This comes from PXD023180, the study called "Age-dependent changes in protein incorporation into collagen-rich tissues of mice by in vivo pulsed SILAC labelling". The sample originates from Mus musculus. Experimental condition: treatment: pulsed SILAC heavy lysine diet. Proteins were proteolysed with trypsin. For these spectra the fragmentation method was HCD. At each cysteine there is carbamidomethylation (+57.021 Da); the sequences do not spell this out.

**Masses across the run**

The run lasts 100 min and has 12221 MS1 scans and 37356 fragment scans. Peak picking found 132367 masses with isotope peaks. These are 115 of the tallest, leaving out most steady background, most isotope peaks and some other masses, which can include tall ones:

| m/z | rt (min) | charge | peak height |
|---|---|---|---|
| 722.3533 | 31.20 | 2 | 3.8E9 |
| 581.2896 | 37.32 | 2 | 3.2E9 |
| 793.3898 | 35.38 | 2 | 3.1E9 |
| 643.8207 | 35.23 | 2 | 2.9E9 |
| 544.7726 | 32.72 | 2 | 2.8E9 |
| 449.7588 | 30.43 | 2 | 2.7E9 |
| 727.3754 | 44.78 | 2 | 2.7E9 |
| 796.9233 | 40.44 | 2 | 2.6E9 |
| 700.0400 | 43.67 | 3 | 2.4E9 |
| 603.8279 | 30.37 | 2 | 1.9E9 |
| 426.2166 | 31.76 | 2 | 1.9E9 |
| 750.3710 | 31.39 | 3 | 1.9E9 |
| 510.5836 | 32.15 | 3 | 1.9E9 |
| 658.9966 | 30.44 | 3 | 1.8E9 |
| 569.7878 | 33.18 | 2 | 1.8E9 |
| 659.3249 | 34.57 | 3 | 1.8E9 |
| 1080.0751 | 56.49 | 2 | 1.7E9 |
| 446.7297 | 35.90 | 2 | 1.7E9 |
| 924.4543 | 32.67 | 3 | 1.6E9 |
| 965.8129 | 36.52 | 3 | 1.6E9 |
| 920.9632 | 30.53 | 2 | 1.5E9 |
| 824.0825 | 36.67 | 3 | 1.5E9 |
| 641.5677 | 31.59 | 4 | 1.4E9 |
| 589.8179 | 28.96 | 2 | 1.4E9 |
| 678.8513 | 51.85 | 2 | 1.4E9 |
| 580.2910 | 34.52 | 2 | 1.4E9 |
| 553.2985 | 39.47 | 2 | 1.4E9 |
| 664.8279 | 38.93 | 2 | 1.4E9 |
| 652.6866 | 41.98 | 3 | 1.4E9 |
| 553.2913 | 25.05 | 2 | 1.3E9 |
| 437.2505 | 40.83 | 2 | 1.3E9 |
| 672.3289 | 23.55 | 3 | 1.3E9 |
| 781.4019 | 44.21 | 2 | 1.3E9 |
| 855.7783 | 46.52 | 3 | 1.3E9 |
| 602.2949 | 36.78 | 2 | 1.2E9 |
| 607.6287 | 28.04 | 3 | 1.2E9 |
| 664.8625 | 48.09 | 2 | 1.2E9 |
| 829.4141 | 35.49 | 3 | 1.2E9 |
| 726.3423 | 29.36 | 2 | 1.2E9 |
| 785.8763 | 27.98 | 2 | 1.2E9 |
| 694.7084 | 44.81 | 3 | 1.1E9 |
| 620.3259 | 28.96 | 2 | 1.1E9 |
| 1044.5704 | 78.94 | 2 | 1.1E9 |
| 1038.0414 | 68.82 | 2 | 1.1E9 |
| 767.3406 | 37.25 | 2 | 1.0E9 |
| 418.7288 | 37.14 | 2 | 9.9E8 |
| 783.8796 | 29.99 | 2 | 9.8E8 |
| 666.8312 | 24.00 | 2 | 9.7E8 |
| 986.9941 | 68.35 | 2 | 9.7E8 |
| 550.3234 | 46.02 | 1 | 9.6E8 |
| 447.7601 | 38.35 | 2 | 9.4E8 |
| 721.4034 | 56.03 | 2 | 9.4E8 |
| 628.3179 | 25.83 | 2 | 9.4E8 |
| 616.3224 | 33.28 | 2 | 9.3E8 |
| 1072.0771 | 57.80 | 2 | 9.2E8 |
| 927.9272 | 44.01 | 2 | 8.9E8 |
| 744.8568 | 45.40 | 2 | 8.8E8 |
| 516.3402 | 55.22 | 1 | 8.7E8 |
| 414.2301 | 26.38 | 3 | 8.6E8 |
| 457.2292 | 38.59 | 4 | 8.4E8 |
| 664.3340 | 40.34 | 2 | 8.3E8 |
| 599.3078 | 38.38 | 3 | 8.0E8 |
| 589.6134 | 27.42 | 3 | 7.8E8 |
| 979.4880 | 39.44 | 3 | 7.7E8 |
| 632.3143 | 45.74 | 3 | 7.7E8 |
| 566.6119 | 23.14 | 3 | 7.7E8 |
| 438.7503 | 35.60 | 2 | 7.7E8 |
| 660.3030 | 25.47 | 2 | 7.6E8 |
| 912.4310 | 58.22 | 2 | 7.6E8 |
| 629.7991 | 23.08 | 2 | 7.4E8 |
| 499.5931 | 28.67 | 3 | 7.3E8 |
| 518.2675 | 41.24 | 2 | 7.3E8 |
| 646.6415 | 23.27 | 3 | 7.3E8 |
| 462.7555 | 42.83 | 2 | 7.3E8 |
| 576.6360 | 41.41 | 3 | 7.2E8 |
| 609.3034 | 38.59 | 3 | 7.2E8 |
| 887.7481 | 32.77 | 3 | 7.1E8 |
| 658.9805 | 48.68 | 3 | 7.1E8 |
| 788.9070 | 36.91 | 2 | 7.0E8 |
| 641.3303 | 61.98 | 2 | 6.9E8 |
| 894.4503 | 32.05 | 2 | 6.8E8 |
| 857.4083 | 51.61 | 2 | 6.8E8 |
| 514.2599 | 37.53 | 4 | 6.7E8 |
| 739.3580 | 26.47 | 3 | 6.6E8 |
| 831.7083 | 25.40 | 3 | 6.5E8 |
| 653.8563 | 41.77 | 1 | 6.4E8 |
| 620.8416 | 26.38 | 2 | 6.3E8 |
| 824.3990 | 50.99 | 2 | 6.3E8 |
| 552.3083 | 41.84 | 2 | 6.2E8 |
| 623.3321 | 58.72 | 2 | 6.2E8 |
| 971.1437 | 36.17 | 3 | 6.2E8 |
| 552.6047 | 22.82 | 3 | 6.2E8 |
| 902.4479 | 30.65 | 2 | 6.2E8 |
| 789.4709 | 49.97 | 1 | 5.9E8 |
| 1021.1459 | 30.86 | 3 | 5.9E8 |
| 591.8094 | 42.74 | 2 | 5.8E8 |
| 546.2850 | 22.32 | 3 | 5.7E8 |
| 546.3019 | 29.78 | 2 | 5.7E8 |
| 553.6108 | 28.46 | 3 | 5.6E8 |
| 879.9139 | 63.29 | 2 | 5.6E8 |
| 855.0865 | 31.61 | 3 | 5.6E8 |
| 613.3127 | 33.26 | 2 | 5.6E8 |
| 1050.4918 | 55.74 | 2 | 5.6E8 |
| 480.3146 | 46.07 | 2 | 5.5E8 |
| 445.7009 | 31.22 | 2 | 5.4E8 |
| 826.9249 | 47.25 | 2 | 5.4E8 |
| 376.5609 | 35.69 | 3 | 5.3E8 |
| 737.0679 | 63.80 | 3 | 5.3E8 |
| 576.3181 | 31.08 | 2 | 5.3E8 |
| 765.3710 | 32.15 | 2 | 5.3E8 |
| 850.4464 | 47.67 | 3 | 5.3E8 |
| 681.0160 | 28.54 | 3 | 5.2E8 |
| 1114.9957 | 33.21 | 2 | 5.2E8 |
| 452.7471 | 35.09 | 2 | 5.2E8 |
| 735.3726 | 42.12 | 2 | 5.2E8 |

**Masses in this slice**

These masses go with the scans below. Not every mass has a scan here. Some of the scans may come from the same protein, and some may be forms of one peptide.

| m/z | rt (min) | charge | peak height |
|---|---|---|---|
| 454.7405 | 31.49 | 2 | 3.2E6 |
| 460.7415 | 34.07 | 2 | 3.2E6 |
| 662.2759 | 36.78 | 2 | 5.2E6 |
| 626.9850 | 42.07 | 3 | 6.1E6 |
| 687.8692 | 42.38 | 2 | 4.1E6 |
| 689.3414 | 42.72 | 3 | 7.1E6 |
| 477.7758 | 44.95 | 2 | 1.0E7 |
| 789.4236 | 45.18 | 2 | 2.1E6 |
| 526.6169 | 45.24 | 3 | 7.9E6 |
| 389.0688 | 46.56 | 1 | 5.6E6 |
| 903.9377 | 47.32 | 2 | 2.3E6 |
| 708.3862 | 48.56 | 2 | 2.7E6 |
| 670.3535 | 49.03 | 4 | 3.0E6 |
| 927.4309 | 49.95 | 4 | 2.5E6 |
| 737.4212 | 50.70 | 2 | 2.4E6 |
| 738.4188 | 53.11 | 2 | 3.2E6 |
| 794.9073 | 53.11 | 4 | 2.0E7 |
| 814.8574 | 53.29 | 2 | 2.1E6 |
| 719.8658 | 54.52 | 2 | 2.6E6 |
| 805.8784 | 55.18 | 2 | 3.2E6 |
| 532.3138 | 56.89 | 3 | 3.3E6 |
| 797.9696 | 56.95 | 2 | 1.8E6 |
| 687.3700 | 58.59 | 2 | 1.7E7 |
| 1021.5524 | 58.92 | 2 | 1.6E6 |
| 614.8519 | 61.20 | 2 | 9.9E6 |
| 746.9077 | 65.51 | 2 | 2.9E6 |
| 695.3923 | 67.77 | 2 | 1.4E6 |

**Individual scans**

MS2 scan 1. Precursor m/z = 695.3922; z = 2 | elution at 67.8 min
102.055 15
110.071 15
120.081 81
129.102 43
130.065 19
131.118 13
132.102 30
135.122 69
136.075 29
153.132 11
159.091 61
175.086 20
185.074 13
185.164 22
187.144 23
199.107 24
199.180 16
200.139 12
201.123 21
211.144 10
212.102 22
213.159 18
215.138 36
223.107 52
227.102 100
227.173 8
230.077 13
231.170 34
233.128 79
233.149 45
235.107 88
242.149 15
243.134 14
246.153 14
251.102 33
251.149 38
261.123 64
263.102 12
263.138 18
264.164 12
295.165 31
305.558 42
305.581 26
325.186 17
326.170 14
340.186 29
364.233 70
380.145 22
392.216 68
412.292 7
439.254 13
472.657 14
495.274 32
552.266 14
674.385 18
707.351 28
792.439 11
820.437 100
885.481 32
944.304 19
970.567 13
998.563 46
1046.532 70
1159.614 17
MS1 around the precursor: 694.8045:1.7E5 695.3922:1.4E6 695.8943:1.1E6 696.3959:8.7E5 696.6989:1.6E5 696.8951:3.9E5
Assignment: IHIMPDIPEIVL (firm, 99%)
Source protein: Nebulin (Neb, A0A571BF58)
Peaks accounted for:
ion	m/z
immonium E	102.055
immonium H	110.071
y1	132.102
y2-H2O	213.159
y2	231.170
b2	251.149
internal-PDI	326.170
internal-IPE	340.186
b3	364.233
internal-PEIV	439.254
b4	495.274
internal-PDIPE	552.266
b6	707.351
a7	792.439
b7	820.437
b9	1046.532
b10	1159.614

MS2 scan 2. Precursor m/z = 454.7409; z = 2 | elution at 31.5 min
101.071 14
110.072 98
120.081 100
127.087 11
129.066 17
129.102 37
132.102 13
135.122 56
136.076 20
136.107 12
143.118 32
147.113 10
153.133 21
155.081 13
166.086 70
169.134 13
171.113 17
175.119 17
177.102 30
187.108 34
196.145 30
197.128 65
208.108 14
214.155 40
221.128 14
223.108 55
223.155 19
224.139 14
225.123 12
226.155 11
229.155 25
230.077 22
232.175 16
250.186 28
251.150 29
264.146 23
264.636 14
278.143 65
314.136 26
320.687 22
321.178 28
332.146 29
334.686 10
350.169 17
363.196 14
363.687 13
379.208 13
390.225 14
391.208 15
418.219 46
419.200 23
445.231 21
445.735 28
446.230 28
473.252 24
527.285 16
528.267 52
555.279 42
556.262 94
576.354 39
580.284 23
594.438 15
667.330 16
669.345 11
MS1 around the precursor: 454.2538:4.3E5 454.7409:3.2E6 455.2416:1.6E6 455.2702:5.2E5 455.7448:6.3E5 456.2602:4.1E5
Assignment: QLGHHIGF (firm, 98%)
Source protein: Nebulin (Neb, A0A571BF58)
Peaks accounted for:
ion	m/z
a1	101.071
immonium H	110.072
immonium F	120.081
internal-LG-CO	143.118
y1	166.086
internal-LG	171.113
a2	214.155
y2	223.108
internal-HI-CO	223.155
b2-H2O	224.139
b2-NH3	225.123
internal-HI	251.150
b5-H2O++	278.143
internal-GHH	332.146
b6-H2O++	334.686
b7-H2O++	363.196
b7-NH3++	363.687
b4-H2O	418.219
b4-NH3	419.200
internal-LGHH	445.231
precursor-H2O++	445.735
precursor-NH3++	446.230
y4	473.252
b5-H2O	555.279
b5-NH3	556.262
y6	667.330
b6-NH3	669.345

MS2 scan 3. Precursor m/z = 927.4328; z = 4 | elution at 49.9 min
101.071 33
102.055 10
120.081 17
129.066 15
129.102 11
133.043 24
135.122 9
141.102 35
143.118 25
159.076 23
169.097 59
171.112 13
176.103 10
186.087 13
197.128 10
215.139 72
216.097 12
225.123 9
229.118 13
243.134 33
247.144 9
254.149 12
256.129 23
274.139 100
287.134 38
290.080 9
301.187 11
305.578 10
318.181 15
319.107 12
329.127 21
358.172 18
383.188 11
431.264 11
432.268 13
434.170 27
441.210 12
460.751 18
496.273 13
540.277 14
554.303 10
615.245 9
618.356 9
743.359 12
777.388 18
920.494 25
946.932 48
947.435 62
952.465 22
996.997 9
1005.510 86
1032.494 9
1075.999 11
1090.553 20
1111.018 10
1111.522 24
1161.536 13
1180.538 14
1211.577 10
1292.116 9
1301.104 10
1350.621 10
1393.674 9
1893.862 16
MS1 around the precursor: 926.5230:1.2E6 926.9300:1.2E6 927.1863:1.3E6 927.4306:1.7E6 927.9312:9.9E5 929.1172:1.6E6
Assignment: TGGTGPSSDAGWGCMLRCGQMMLAQALICRHLGR via the M+1 peak (speculative, 30%)
Peaks accounted for:
ion	m/z
immonium Q	101.071
immonium C(cam)	133.043
b2	159.076
b3	216.097
y29+++	1111.522

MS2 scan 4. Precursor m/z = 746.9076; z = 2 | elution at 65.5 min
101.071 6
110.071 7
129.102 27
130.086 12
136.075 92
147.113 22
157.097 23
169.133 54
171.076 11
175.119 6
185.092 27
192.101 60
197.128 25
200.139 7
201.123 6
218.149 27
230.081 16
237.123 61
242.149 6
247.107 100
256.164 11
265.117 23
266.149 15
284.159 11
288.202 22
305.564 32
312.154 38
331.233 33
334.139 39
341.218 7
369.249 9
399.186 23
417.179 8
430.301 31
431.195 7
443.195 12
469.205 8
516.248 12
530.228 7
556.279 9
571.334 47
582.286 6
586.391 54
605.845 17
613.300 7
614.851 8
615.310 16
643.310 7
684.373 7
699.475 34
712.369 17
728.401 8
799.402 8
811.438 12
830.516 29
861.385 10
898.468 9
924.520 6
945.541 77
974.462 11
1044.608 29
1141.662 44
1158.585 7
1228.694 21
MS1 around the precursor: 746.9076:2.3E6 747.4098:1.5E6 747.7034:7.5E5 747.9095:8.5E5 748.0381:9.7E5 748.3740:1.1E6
Assignment: YTSPVDMLGVVLAK (firm, 99%)
Source protein: Nebulin (Neb, A0A571BF58)
Peaks accounted for:
ion	m/z
y1-H2O	129.102
y1-NH3	130.086
immonium Y	136.075
y1	147.113
internal-GV	157.097
internal-PV-CO	169.133
internal-SP	185.092
internal-PV	197.128
y2-H2O	200.139
y2-NH3	201.123
y2	218.149
a2	237.123
b2-H2O	247.107
internal-GVV	256.164
b2	265.117
internal-SPV-H2O	266.149
internal-SPV	284.159
internal-PVD	312.154
y3	331.233
b3-H2O	334.139
internal-LGVV	369.249
internal-SPVD	399.186
internal-DMLG	417.179
y4	430.301
b4-H2O	431.195
internal-PVDM	443.195
internal-PVDML	556.279
y11++	571.334
y6	586.391
y12-H2O++	605.845
internal-PVDMLG	613.300
y12++	614.851
y7	699.475
y8	830.516
y9	945.541
y10	1044.608
y11	1141.662
y12	1228.694

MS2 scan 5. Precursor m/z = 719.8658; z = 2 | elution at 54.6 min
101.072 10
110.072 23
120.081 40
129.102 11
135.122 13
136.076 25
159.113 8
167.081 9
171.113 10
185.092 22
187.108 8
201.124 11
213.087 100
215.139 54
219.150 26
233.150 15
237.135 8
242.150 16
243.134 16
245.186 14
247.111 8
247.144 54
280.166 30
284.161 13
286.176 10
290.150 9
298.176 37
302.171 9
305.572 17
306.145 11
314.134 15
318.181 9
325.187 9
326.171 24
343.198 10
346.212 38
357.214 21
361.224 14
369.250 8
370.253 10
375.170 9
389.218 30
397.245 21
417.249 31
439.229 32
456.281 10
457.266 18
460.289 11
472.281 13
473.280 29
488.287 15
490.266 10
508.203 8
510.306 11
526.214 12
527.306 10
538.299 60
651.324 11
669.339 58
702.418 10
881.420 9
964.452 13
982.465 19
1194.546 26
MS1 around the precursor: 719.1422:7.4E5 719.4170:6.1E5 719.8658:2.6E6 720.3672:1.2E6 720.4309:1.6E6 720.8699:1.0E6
Assignment: TSIHVMPDTPDIL (firm, 99%)
Source protein: Nebulin (Neb, A0A571BF58)
Peaks accounted for:
ion	m/z
immonium H	110.072
y2	245.186
b3-H2O	284.161
b3	302.171
internal-PDT	314.134
b6-H2O++	326.171
b4	439.229
y4	457.266
a5	510.306
internal-PDTPD	526.214
b5	538.299
b6-H2O	651.324
b6	669.339
b8	881.420
b9-H2O	964.452
b9	982.465
b11	1194.546

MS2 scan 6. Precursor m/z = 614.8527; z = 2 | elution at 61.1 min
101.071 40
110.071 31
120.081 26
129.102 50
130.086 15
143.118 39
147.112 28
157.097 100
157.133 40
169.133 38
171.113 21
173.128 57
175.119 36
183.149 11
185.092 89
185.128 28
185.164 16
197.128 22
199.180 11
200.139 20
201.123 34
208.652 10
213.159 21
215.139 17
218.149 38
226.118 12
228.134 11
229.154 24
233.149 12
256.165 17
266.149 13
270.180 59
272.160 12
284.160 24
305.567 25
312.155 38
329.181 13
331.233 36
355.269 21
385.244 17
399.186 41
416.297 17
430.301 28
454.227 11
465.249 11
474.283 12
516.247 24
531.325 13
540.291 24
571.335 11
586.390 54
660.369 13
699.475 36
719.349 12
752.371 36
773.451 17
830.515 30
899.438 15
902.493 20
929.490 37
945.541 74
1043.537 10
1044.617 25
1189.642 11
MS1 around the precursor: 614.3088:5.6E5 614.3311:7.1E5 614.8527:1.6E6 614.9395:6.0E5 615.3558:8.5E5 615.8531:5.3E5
Relative to scan 4, this peptide measures about 264.11 Da lighter. Recurring here: scan 4's y3, y4, y6, y7, y8, y9, y10 and y11++.
Assignment: SPVDMLGVVLAK (firm, 99%)
Source protein: Nebulin (Neb, A0A571BF58)
Peaks accounted for:
ion	m/z
y1-H2O	129.102
y1-NH3	130.086
y1	147.112
a2	157.097
b2	185.092
y2-H2O	200.139
y2-NH3	201.123
y2	218.149
a3	256.165
b3-H2O	266.149
internal-LGV	270.180
b3	284.160
internal-PVD	312.155
y3	331.233
b4	399.186
y4	430.301
y11++	571.335
y6	586.390
y7	699.475
y8	830.515
y9	945.541
y10	1044.617

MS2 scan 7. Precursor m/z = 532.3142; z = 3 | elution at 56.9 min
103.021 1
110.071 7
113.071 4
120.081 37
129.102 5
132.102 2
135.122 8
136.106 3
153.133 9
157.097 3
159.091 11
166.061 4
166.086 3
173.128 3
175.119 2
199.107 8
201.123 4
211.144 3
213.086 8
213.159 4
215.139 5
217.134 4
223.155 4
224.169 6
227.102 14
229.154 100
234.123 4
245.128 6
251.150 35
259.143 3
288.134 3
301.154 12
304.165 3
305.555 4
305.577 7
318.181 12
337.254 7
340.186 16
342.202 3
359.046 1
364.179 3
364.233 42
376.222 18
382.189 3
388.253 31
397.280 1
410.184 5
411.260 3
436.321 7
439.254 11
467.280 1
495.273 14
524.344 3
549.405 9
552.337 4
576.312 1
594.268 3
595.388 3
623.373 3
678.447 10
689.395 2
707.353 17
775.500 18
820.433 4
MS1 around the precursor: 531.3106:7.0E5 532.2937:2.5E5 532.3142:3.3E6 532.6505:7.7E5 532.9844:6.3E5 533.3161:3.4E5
Relative to scan 1, the neutral mass is about 205.15 Da heavier. Shared peaks include scan 1's b2, b3, b4, b6 and b7. Shifted by that mass: scan 1's y1 to 337.254 (y3 here), y2 to 436.321 (y4 here).
Assignment: IHIMPDIPEIVLAK(+6) (firm, 99%)
Source protein: Nebulin (Neb, A0A571BF58)
Peaks accounted for:
ion	m/z
immonium H	110.071
y1-H2O	135.122
y1-NH3	136.106
y1	153.133
a2	223.155
y2	224.169
b2	251.150
y3	337.254
internal-IPE	340.186
internal-EIV	342.202
b3	364.233
internal-HIM	382.189
y7++	388.253
internal-IVLA	397.280
y4	436.321
internal-PEIV	439.254
a4	467.280
b4	495.273
y5	549.405
internal-PEIVL	552.337
internal-PEIVLA	623.373
y6	678.447
b6	707.353
y7	775.500
b7	820.433

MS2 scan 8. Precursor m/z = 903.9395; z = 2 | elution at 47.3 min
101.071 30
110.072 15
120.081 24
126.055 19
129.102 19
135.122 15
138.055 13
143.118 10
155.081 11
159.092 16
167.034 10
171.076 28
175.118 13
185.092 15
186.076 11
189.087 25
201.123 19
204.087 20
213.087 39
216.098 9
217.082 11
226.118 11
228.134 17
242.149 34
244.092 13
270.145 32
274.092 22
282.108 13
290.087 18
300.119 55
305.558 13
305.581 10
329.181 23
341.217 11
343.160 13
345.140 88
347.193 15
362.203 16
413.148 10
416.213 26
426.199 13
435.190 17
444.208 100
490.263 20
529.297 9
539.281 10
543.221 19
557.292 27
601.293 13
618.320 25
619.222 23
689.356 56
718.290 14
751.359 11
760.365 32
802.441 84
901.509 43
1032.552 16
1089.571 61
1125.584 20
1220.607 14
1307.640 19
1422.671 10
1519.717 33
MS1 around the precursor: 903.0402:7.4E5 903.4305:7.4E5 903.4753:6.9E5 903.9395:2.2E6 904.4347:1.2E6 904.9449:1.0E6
Assignment: TSVPDSMGMVLAQQNTK (firm, 99%)
Source protein: Nebulin (Neb, A0A571BF58)
Peaks accounted for:
ion	m/z
immonium Q	101.071
y1-H2O	129.102
b2-H2O	171.076
b2	189.087
b3-H2O	270.145
internal-PDS-H2O	282.108
internal-PDS	300.119
y3	362.203
y4	490.263
y5-NH3	601.293
y5	618.320
internal-PDSMGM	619.222
y6	689.356
y14-H2O++	751.359
y14++	760.365
y7	802.441
y8	901.509
y9	1032.552
y10	1089.571
y11	1220.607
y12	1307.640
y13	1422.671
y14	1519.717

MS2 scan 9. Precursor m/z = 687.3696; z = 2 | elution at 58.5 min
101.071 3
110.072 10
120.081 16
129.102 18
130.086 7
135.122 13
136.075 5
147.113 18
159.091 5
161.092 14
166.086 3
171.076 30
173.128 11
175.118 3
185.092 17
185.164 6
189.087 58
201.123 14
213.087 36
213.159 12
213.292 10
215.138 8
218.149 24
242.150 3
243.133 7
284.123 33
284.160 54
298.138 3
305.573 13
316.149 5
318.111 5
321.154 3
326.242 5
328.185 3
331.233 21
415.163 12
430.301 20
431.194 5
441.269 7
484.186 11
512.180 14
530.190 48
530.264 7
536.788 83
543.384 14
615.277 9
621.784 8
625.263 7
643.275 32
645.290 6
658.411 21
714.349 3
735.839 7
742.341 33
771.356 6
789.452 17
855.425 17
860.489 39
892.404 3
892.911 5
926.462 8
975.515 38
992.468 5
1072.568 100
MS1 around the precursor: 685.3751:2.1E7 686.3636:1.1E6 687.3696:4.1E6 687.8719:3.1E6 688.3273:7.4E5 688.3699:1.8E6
Assignment: TSIPDAMDIVLAK (firm, 99%)
Source protein: Nebulin (Neb, A0A571BF58)
Peaks accounted for:
ion	m/z
y1-H2O	129.102
y1-NH3	130.086
y1	147.113
a2	161.092
b2-H2O	171.076
internal-PD-CO	185.092
internal-IV-CO	185.164
b2	189.087
y2-NH3	201.123
internal-PD	213.087
internal-IV	213.159
y2	218.149
internal-PDA	284.123
b3-H2O	284.160
internal-DAM	318.111
internal-IVL	326.242
internal-DIV	328.185
y3	331.233
internal-PDAM	415.163
y4	430.301
internal-AMDI	431.194
internal-DIVL	441.269
internal-PDAMD	530.190
y10++	536.788
y5	543.384
internal-PDAMDI	643.275
y6	658.411
y7	789.452
y8	860.489
y9	975.515
y10	1072.568

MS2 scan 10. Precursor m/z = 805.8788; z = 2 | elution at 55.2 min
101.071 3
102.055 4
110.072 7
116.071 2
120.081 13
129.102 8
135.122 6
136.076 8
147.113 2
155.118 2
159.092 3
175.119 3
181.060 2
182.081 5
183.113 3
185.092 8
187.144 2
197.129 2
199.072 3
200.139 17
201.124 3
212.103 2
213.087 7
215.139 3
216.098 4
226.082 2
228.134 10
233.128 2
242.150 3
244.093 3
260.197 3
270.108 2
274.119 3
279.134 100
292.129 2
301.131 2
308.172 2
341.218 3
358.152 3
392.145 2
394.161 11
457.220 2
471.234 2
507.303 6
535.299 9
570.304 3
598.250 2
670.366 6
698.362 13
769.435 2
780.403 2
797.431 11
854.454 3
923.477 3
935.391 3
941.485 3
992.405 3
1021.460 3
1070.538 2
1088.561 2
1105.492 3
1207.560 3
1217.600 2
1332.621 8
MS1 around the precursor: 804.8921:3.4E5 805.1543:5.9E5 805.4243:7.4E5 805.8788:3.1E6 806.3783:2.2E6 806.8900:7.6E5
Assignment: NILGHYVGSFEDPY (firm, 99%)
Source protein: Nebulin (Neb, A0A571BF58)
Peaks accounted for:
ion	m/z
immonium E	102.055
immonium H	110.072
immonium F	120.081
immonium Y	136.076
y1	182.081
internal-DP-CO	185.092
a2	200.139
internal-DP	213.087
b2	228.134
internal-GSF-H2O	274.119
y2	279.134
internal-GSF	292.129
internal-HY	301.131
internal-LGH	308.172
b3	341.218
internal-GHY	358.152
internal-FED	392.145
y3	394.161
internal-GHYV	457.220
internal-LGHY	471.234
a5	507.303
b5	535.299
a6	670.366
b6	698.362
a7	769.435
b7-NH3	780.403
b7	797.431
b8	854.454
b9-H2O	923.477
b9	941.485
b10-H2O	1070.538
b10	1088.561
b11	1217.600
b12	1332.621

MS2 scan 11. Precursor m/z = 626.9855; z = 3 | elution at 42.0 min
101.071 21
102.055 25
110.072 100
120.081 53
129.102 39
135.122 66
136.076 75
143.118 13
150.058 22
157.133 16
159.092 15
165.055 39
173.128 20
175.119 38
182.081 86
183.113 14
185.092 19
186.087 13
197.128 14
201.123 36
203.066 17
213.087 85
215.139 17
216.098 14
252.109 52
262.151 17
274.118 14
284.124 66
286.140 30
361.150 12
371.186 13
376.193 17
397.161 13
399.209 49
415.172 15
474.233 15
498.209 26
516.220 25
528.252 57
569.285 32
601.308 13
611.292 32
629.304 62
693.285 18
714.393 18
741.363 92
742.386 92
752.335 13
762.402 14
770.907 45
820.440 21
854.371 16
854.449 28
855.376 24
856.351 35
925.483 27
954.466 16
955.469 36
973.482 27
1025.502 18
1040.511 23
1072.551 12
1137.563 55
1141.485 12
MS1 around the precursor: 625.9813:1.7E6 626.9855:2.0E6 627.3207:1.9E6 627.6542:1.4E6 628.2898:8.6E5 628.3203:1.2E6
Assignment: HNYTLLPDALNVEHSR (firm, 99%)
Source protein: Nebulin (Neb, A0A571BF58)
Peaks accounted for:
ion	m/z
immonium E	102.055
immonium H	110.072
immonium Y	136.076
y1	175.119
internal-PD-CO	185.092
internal-TL-H2O	197.128
internal-PD	213.087
internal-TL	215.139
b2	252.109
y2	262.151
internal-PDA	284.124
y6++	371.186
b3-H2O	397.161
y3	399.209
b3	415.172
b4-H2O	498.209
b4	516.220
y4	528.252
y10++	569.285
a5	601.308
b5-H2O	611.292
b5	629.304
a6	714.393
y6	741.363
b6	742.386
y7	854.449
y8	925.483
b8	954.466
b9	1025.502
y9	1040.511
y10	1137.563

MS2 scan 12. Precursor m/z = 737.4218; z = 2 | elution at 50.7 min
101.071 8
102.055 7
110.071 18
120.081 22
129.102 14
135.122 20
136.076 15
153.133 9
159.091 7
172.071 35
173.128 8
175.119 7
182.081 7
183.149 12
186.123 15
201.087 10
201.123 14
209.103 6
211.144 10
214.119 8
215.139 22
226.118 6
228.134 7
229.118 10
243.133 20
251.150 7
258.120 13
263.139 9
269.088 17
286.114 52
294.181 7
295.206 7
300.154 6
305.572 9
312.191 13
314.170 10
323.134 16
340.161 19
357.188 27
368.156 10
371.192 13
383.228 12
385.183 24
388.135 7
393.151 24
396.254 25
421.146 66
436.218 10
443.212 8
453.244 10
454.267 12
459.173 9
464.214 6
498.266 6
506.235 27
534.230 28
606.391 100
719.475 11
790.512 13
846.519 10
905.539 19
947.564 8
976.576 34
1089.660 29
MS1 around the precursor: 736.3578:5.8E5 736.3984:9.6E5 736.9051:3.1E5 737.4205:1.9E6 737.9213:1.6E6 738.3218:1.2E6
Assignment: GNNVLADAIPITAAK(+6) (firm, 99%)
Source protein: Nebulin (Neb, A0A571BF58)
Peaks accounted for:
ion	m/z
y1-H2O	135.122
y1	153.133
b2	172.071
a3	258.120
b3-NH3	269.088
b3	286.114
internal-PIT-H2O	294.181
y3	295.206
internal-LAD	300.154
internal-PIT	312.191
a4	357.188
b4-NH3	368.156
internal-LADA	371.192
internal-PITA	383.228
b4	385.183
y4	396.254
internal-PITAA	454.267
b5	498.266
y6	606.391
y7	719.475
y8	790.512
y9	905.539
y10	976.576
y11	1089.660

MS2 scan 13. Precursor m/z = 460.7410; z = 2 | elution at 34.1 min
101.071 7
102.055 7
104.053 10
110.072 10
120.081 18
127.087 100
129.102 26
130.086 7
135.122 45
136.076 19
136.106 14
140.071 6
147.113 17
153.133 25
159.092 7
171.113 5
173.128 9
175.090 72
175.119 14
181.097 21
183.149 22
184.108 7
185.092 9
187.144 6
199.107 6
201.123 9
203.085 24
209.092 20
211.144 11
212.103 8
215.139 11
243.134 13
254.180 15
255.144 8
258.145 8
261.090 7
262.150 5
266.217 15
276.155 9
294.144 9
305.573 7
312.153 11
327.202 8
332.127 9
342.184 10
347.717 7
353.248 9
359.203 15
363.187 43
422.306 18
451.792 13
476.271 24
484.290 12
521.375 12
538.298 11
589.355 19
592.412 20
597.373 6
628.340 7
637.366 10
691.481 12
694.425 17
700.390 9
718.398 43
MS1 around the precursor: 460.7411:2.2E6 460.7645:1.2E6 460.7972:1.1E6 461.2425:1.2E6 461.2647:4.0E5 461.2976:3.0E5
Assignment: AMEIISEK (firm, 99%)
Source protein: Nebulin (Neb, A0A571BF58)
Peaks accounted for:
ion	m/z
immonium E	102.055
immonium M	104.053
y1-H2O	129.102
y1-NH3	130.086
y1	147.113
a2	175.090
b2	203.085
y2-H2O	258.145
y2	276.155
b3	332.127
y3	363.187
y4	476.271
y5	589.355
y6-H2O	700.390
y6	718.398

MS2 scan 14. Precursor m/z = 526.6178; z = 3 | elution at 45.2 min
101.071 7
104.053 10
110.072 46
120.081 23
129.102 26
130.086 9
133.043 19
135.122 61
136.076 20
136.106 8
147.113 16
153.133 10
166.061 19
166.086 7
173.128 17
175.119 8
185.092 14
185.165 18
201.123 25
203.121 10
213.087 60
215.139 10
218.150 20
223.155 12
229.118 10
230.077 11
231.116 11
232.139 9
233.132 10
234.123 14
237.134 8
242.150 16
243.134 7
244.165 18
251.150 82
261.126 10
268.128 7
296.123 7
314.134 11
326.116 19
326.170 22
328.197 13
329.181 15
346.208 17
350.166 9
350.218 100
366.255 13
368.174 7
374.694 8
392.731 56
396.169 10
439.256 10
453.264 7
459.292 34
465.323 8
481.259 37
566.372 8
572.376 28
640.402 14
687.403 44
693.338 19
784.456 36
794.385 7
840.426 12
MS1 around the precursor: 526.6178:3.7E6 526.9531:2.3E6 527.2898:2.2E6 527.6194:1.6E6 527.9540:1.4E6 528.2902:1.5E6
Assignment: IHVMPDTPDILQAK (firm, 99%)
Source protein: Nebulin (Neb, A0A571BF58)
Peaks accounted for:
ion	m/z
immonium Q	101.071
immonium M	104.053
immonium H	110.072
y1-H2O	129.102
y1-NH3	130.086
y1	147.113
internal-PD-CO	185.092
y2-NH3	201.123
internal-VM-CO	203.121
internal-PD	213.087
y2	218.150
a2	223.155
internal-DI	229.118
internal-VM	231.116
internal-HV	237.134
internal-LQ	242.150
b2	251.150
internal-PDT-H2O	296.123
internal-PDT	314.134
internal-PDI	326.170
y3-H2O	328.197
y3-NH3	329.181
y3	346.208
b3	350.218
internal-HVM	368.174
y7++	392.731
internal-PDIL	439.256
a4	453.264
y4	459.292
b4	481.259
y5	572.376
y6	687.403
b6	693.338
y7	784.456
b7	794.385

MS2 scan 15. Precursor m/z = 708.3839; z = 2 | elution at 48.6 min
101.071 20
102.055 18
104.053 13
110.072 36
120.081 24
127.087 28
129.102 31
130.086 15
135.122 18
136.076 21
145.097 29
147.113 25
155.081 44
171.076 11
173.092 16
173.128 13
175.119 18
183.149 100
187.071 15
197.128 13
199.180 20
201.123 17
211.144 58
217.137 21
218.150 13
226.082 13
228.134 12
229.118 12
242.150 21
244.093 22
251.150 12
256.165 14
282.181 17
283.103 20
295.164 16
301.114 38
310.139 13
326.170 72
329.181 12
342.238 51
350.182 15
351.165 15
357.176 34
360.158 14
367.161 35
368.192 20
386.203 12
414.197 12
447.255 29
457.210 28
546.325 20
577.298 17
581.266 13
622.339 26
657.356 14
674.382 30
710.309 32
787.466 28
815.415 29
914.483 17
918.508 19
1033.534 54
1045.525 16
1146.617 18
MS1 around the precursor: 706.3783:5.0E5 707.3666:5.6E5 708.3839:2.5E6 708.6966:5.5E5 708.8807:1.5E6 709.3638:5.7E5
Assignment: TAPLDMIQVTQAK (firm, 99%)
Source protein: Nebulin (Neb, A0A571BF58)
Peaks accounted for:
ion	m/z
immonium Q	101.071
immonium M	104.053
y1-H2O	129.102
y1-NH3	130.086
a2	145.097
y1	147.113
b2-H2O	155.081
b2	173.092
y2-NH3	201.123
y2	218.150
a3	242.150
internal-APL	282.181
internal-PLD	326.170
y3-NH3	329.181
internal-LDM	360.158
y4	447.255
internal-PLDM	457.210
y5	546.325
y11++	622.339
y6-NH3	657.356
y6	674.382
y7	787.466
y8	918.508
y9	1033.534
y10	1146.617

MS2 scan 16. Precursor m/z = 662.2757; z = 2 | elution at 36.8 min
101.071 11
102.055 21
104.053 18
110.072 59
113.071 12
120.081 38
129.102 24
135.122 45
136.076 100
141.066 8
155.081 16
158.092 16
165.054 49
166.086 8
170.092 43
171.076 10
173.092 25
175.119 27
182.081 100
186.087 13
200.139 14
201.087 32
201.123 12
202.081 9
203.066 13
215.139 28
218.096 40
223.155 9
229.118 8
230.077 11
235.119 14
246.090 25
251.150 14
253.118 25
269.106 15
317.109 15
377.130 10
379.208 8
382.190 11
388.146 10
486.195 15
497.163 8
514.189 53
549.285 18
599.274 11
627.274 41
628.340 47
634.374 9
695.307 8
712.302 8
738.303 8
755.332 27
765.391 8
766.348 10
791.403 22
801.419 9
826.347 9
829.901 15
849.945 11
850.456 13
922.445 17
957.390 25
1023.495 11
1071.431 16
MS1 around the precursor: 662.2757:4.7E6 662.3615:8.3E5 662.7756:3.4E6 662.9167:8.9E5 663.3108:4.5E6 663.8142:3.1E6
Assignment: NMMHIQSDNAY (firm, 99%)
Source protein: Nebulin (Neb, A0A571BF58)
Peaks accounted for:
ion	m/z
immonium Q	101.071
immonium M	104.053
immonium H	110.072
immonium Y	136.076
internal-NA-CO	158.092
y1	182.081
internal-NA	186.087
internal-DN-CO	202.081
internal-SD	203.066
a2	218.096
internal-HI-CO	223.155
internal-DN	230.077
b2	246.090
internal-HI	251.150
y2	253.118
internal-MH	269.106
internal-SDN	317.109
b3	377.130
internal-HIQ	379.208
internal-MHI	382.190
internal-SDNA	388.146
a4	486.195
b4-NH3	497.163
b4	514.189
a5	599.274
b5	627.274
b6-NH3	738.303
b6	755.332
b8	957.390
b9	1071.431

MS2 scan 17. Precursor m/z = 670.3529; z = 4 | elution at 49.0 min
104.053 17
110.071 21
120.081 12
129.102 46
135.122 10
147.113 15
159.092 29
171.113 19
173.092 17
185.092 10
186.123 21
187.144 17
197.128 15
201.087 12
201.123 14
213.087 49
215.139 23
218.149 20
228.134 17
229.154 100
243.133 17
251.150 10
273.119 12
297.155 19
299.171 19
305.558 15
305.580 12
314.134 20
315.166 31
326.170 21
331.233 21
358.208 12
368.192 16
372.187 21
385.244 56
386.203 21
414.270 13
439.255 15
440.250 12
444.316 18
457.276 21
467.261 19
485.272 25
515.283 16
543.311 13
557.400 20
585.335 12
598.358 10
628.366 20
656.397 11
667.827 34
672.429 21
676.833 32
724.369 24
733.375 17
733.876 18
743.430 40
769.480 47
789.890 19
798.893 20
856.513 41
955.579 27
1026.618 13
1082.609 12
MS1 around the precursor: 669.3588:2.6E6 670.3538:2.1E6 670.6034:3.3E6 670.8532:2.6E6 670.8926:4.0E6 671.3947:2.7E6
Assignment: EAWDKDKTQIHIMPDTPDIILAK (firm, 99%)
Source protein: Nebulin (Neb, A0A571BF58)
Peaks accounted for:
ion	m/z
immonium M	104.053
immonium H	110.071
y1-H2O	129.102
y1	147.113
immonium W	159.092
a2	173.092
b2	201.087
y2-NH3	201.123
y2	218.149
internal-PDT	314.134
internal-PDI	326.170
y3	331.233
internal-KTQ	358.208
y7++	385.244
internal-PDII	439.255
y4	444.316
y5	557.400
b11-H2O++	667.827
y6	672.429
b11++	676.833
b12-H2O++	724.369
b12++	733.375
b12++ iso1	733.876
y7	769.480
b13-H2O++	789.890
b13++	798.893
y10	1082.609

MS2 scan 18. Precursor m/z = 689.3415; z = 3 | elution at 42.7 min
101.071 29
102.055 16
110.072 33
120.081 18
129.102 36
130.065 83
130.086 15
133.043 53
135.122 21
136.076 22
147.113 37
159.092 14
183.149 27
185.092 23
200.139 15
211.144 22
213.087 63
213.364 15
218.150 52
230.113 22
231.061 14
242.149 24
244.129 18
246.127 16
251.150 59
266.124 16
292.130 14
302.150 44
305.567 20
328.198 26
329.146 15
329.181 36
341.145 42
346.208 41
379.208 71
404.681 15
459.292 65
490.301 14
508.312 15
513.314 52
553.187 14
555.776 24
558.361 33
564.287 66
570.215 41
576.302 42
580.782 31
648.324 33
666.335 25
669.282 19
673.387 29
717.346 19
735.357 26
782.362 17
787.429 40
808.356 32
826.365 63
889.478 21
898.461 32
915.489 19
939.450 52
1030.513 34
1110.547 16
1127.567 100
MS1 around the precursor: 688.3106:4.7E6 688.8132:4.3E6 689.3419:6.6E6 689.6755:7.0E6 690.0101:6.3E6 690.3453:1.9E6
Assignment: LHQWTCLPDQNDVIQAK (firm, 99%)
Source protein: Nebulin (Neb, A0A571BF58)
Peaks accounted for:
ion	m/z
immonium Q	101.071
immonium H	110.072
y1-H2O	129.102
y1-NH3	130.086
immonium C(cam)	133.043
y1	147.113
immonium W	159.092
internal-LP-CO	183.149
internal-PD-CO	185.092
y2-H2O	200.139
internal-LP	211.144
internal-PD	213.087
y2	218.150
internal-IQ	242.149
b2	251.150
internal-HQ	266.124
y3-H2O	328.198
internal-NDV	329.146
y3-NH3	329.181
internal-PDQ	341.145
y3	346.208
b3	379.208
b6-H2O++	404.681
y4	459.292
y10-NH3++	555.776
y5	558.361
y10++	564.287
internal-PDQND	570.215
b5-H2O	648.324
b5	666.335
internal-PDQNDV	669.282
y6	673.387
y7	787.429
b6-H2O	808.356
b6	826.365
y8-NH3	898.461
y8	915.489
b7	939.450
y9	1030.513
y10-NH3	1110.547
y10	1127.567

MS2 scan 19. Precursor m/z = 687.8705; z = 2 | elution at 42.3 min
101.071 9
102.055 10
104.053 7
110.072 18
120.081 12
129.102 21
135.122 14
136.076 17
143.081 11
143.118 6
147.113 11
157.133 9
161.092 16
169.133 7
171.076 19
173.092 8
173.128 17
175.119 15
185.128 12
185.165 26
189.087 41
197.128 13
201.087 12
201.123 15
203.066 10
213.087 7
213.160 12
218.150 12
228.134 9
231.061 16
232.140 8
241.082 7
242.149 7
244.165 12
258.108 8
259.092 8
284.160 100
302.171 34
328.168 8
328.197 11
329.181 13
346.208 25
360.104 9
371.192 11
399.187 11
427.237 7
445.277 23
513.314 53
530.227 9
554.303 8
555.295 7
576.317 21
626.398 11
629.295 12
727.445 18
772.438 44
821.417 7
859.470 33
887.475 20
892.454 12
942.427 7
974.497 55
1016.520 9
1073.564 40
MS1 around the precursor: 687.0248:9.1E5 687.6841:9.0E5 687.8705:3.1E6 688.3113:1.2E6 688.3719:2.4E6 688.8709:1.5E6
Assignment: TSIVDSPVMVQAK (firm, 99%)
Source protein: Nebulin (Neb, A0A571BF58)
Peaks accounted for:
ion	m/z
immonium Q	101.071
immonium M	104.053
y1-H2O	129.102
y1	147.113
a2	161.092
internal-PV-CO	169.133
b2-H2O	171.076
internal-IV-CO	185.165
b2	189.087
internal-PV	197.128
y2-NH3	201.123
internal-DS	203.066
internal-IV	213.160
y2	218.150
internal-VQ	228.134
b3-H2O	284.160
b3	302.171
internal-PVM	328.168
y3-H2O	328.197
y3-NH3	329.181
y3	346.208
internal-VDSP	399.187
internal-PVMV	427.237
y4	445.277
internal-PVMVQ	555.295
y5	576.317
y7	772.438
y8	859.470
y9	974.497
y10	1073.564

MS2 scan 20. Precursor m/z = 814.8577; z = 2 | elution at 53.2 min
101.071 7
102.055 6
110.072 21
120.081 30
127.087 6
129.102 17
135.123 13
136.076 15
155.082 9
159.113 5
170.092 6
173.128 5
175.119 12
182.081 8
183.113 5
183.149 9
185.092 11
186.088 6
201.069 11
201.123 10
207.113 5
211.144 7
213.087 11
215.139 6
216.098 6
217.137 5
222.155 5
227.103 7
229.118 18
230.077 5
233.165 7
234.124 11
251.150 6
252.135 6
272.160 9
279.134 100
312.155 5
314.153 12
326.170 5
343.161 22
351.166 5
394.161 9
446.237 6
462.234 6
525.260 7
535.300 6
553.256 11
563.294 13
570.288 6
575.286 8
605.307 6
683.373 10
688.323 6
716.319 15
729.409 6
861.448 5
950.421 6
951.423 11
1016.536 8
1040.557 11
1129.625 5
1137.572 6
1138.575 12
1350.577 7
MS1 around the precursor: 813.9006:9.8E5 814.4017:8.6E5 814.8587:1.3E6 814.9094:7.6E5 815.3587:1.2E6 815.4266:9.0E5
Assignment: NMLGHYVGSFEDPY (fair, 75%)
Source protein: Nebulin (Neb, A0A571BF58), if the peptide is right
Peaks accounted for:
ion	m/z
immonium E	102.055
immonium H	110.072
immonium F	120.081
immonium Y	136.076
y1	182.081
y2	279.134
y3	394.161
a5	525.260
b5	553.256
a6	688.323
b6	716.319
b12	1350.577

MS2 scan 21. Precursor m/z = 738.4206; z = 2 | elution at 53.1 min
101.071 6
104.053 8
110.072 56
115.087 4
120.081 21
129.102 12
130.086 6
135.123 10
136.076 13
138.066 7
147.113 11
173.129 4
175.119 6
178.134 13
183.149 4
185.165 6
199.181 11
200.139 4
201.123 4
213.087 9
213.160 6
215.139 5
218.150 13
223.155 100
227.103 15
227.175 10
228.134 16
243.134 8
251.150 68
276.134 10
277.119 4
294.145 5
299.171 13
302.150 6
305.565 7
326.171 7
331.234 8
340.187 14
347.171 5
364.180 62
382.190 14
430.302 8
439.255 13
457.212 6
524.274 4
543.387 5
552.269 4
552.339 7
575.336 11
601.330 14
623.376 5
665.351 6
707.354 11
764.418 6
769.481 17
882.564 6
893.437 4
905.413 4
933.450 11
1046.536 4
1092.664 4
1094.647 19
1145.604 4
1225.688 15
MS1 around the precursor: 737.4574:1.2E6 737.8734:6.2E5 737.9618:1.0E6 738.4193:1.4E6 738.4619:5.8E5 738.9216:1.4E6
Assignment: HIMPDIPEIVLAK (firm, 99%)
Source protein: Nebulin (Neb, A0A571BF58)
Peaks accounted for:
ion	m/z
immonium M	104.053
immonium H	110.072
y1-H2O	129.102
y1-NH3	130.086
y1	147.113
internal-IV-CO	185.165
y2-H2O	200.139
y2-NH3	201.123
internal-PD	213.087
internal-IV	213.160
internal-EI-CO	215.139
y2	218.150
a2	223.155
internal-PE	227.103
internal-EI	243.134
b2	251.150
internal-PDI	326.171
y3	331.234
internal-IPE	340.187
b3-H2O	364.180
b3	382.190
y4	430.302
internal-PEIV	439.255
internal-IMPD	457.212
y5	543.387
internal-PDIPE	552.269
internal-PEIVL	552.339
internal-PEIVLA	623.376
internal-PDIPEI	665.351
b6	707.354
y7	769.481
y8	882.564
b8	933.450
b9	1046.536
y10	1094.647
b10	1145.604
y11	1225.688

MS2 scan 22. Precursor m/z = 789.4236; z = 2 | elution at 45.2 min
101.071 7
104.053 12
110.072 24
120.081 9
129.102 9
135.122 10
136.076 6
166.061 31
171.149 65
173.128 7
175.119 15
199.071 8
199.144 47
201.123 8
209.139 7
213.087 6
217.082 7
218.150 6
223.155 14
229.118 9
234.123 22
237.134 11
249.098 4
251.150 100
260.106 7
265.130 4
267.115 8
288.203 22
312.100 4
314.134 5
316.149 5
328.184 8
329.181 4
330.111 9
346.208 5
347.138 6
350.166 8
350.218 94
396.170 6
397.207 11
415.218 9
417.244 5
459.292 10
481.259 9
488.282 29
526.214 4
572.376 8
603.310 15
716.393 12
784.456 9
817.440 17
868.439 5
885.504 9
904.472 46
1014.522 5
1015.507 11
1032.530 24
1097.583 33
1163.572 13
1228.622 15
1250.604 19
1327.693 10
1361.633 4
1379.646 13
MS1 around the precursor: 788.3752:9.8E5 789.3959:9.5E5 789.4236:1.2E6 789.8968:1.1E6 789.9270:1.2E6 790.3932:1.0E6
The same neutral mass as scan 14, at another charge and at about the same time. Recurring here: that scan's b2, b3, b4, y2, y3, y4, y5 and y7.
Assignment: IHVMPDTPDILQAK (firm, 99%)
Source protein: Nebulin (Neb, A0A571BF58)
Peaks accounted for:
ion	m/z
immonium Q	101.071
immonium M	104.053
immonium H	110.072
y1-H2O	129.102
y2-NH3	201.123
y2	218.150
a2	223.155
b2	251.150
internal-PDT	314.134
y3-NH3	329.181
y3	346.208
b3	350.218
y4	459.292
b4	481.259
internal-PDTPD	526.214
y5	572.376
y7	784.456
y8	885.504
y10	1097.583
y11	1228.622
y12	1327.693
Likely co-fragmented peptide: VVESMQSTLDAEIR, 2+, precursor 789.40. Ions: y1 175.119, b2 199.144, y2 288.203, b3 328.184, b4 415.218, y3 417.244, y4 488.282, y5 603.310, y6 716.393, y7 817.440, y8 904.472, y9 1032.530, y10 1163.572, y11 1250.604, y12 1379.646

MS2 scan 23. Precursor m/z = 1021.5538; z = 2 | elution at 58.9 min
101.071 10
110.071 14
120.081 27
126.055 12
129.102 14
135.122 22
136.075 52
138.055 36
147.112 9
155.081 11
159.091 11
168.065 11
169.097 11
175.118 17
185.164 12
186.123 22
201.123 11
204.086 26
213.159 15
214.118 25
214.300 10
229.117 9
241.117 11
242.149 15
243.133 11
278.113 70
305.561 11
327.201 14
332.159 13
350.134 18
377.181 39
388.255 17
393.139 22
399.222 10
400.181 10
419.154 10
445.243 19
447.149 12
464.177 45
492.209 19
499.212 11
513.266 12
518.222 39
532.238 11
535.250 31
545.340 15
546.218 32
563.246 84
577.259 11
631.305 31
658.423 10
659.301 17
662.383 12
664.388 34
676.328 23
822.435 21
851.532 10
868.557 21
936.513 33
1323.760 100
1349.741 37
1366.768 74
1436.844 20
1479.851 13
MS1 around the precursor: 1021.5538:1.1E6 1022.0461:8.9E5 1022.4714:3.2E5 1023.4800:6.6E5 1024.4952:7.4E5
Assignment: ADYNVLPASENPLLR(cit)QLK (good, 90%)
Source protein: Nebulin (Neb, A0A571BF58)
Peaks accounted for:
ion	m/z
immonium Q	101.071
y1-H2O	129.102
immonium Y	136.075
y1	147.112
internal-NVL	327.201
b3	350.134
internal-YNV	377.181
y3	388.255
internal-DYN	393.139
b4-NH3	447.149
b4	464.177
internal-DYNV	492.209
internal-PASEN	499.212
a5	535.250
y4	545.340
b5-NH3	546.218
b5	563.246
y5	658.423
b6-NH3	659.301
b6	676.328
y7-NH3	851.532
y7	868.557
y12-NH3	1349.741
y12	1366.768
y13	1479.851

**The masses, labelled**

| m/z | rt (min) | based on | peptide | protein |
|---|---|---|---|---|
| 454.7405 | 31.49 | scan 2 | QLGHHIGF | Neb |
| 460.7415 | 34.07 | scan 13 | AMEIISEK | Neb |
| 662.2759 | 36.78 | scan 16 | NMMHIQSDNAY | Neb |
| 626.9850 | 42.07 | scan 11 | HNYTLLPDALNVEHSR | Neb |
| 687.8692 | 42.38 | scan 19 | TSIVDSPVMVQAK | Neb |
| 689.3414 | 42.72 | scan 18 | LHQWTCLPDQNDVIQAK | Neb |
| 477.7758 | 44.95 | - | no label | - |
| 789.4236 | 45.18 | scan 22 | IHVMPDTPDILQAK | Neb |
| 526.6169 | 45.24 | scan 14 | IHVMPDTPDILQAK | Neb |
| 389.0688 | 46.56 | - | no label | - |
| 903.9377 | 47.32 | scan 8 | TSVPDSMGMVLAQQNTK | Neb |
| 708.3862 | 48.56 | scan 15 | TAPLDMIQVTQAK | Neb |
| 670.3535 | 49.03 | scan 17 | EAWDKDKTQIHIMPDTPDIILAK | Neb |
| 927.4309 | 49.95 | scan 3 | TGGTGPSSDAGWGCMLRCGQMMLAQALICRHLGR via the M+1 peak (only a guess) | - |
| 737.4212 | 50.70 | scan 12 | GNNVLADAIPITAAK(+6) | Neb |
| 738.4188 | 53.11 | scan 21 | HIMPDIPEIVLAK | Neb |
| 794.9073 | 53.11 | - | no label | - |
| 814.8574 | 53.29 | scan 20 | NMLGHYVGSFEDPY (uncertain) | Neb, if the peptide is right |
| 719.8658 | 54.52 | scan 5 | TSIHVMPDTPDIL | Neb |
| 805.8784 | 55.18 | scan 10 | NILGHYVGSFEDPY | Neb |
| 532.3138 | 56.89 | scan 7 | IHIMPDIPEIVLAK(+6) | Neb |
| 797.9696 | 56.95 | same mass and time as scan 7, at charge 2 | IHIMPDIPEIVLAK(+6) | Neb |
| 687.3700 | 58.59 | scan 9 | TSIPDAMDIVLAK | Neb |
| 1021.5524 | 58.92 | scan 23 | ADYNVLPASENPLLR(cit)QLK | Neb |
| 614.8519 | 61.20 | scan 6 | SPVDMLGVVLAK | Neb |
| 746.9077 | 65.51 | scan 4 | YTSPVDMLGVVLAK | Neb |
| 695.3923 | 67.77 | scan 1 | IHIMPDIPEIVL | Neb |

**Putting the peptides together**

- Scans 1, 2, 4, 5, 6, 7, 8, 9, 10, 11, 12, 13, 14, 15, 16, 17, 18, 19, 21, 22 and 23: 20 peptides of Nebulin (Neb, A0A571BF58). These scans cover residues 354-371, 424-437, 889-901, 1177-1187, 1233-1245, 1302-1316, 1477-1493, 1649-1664, 1753-1765, 1946-1953, 1999-2012, 2243-2256, 2310-2317, 2352-2365, 2380-2396, 2452-2464 and 2477-2499 of its 7523 residues. Scan 20 may belong here too.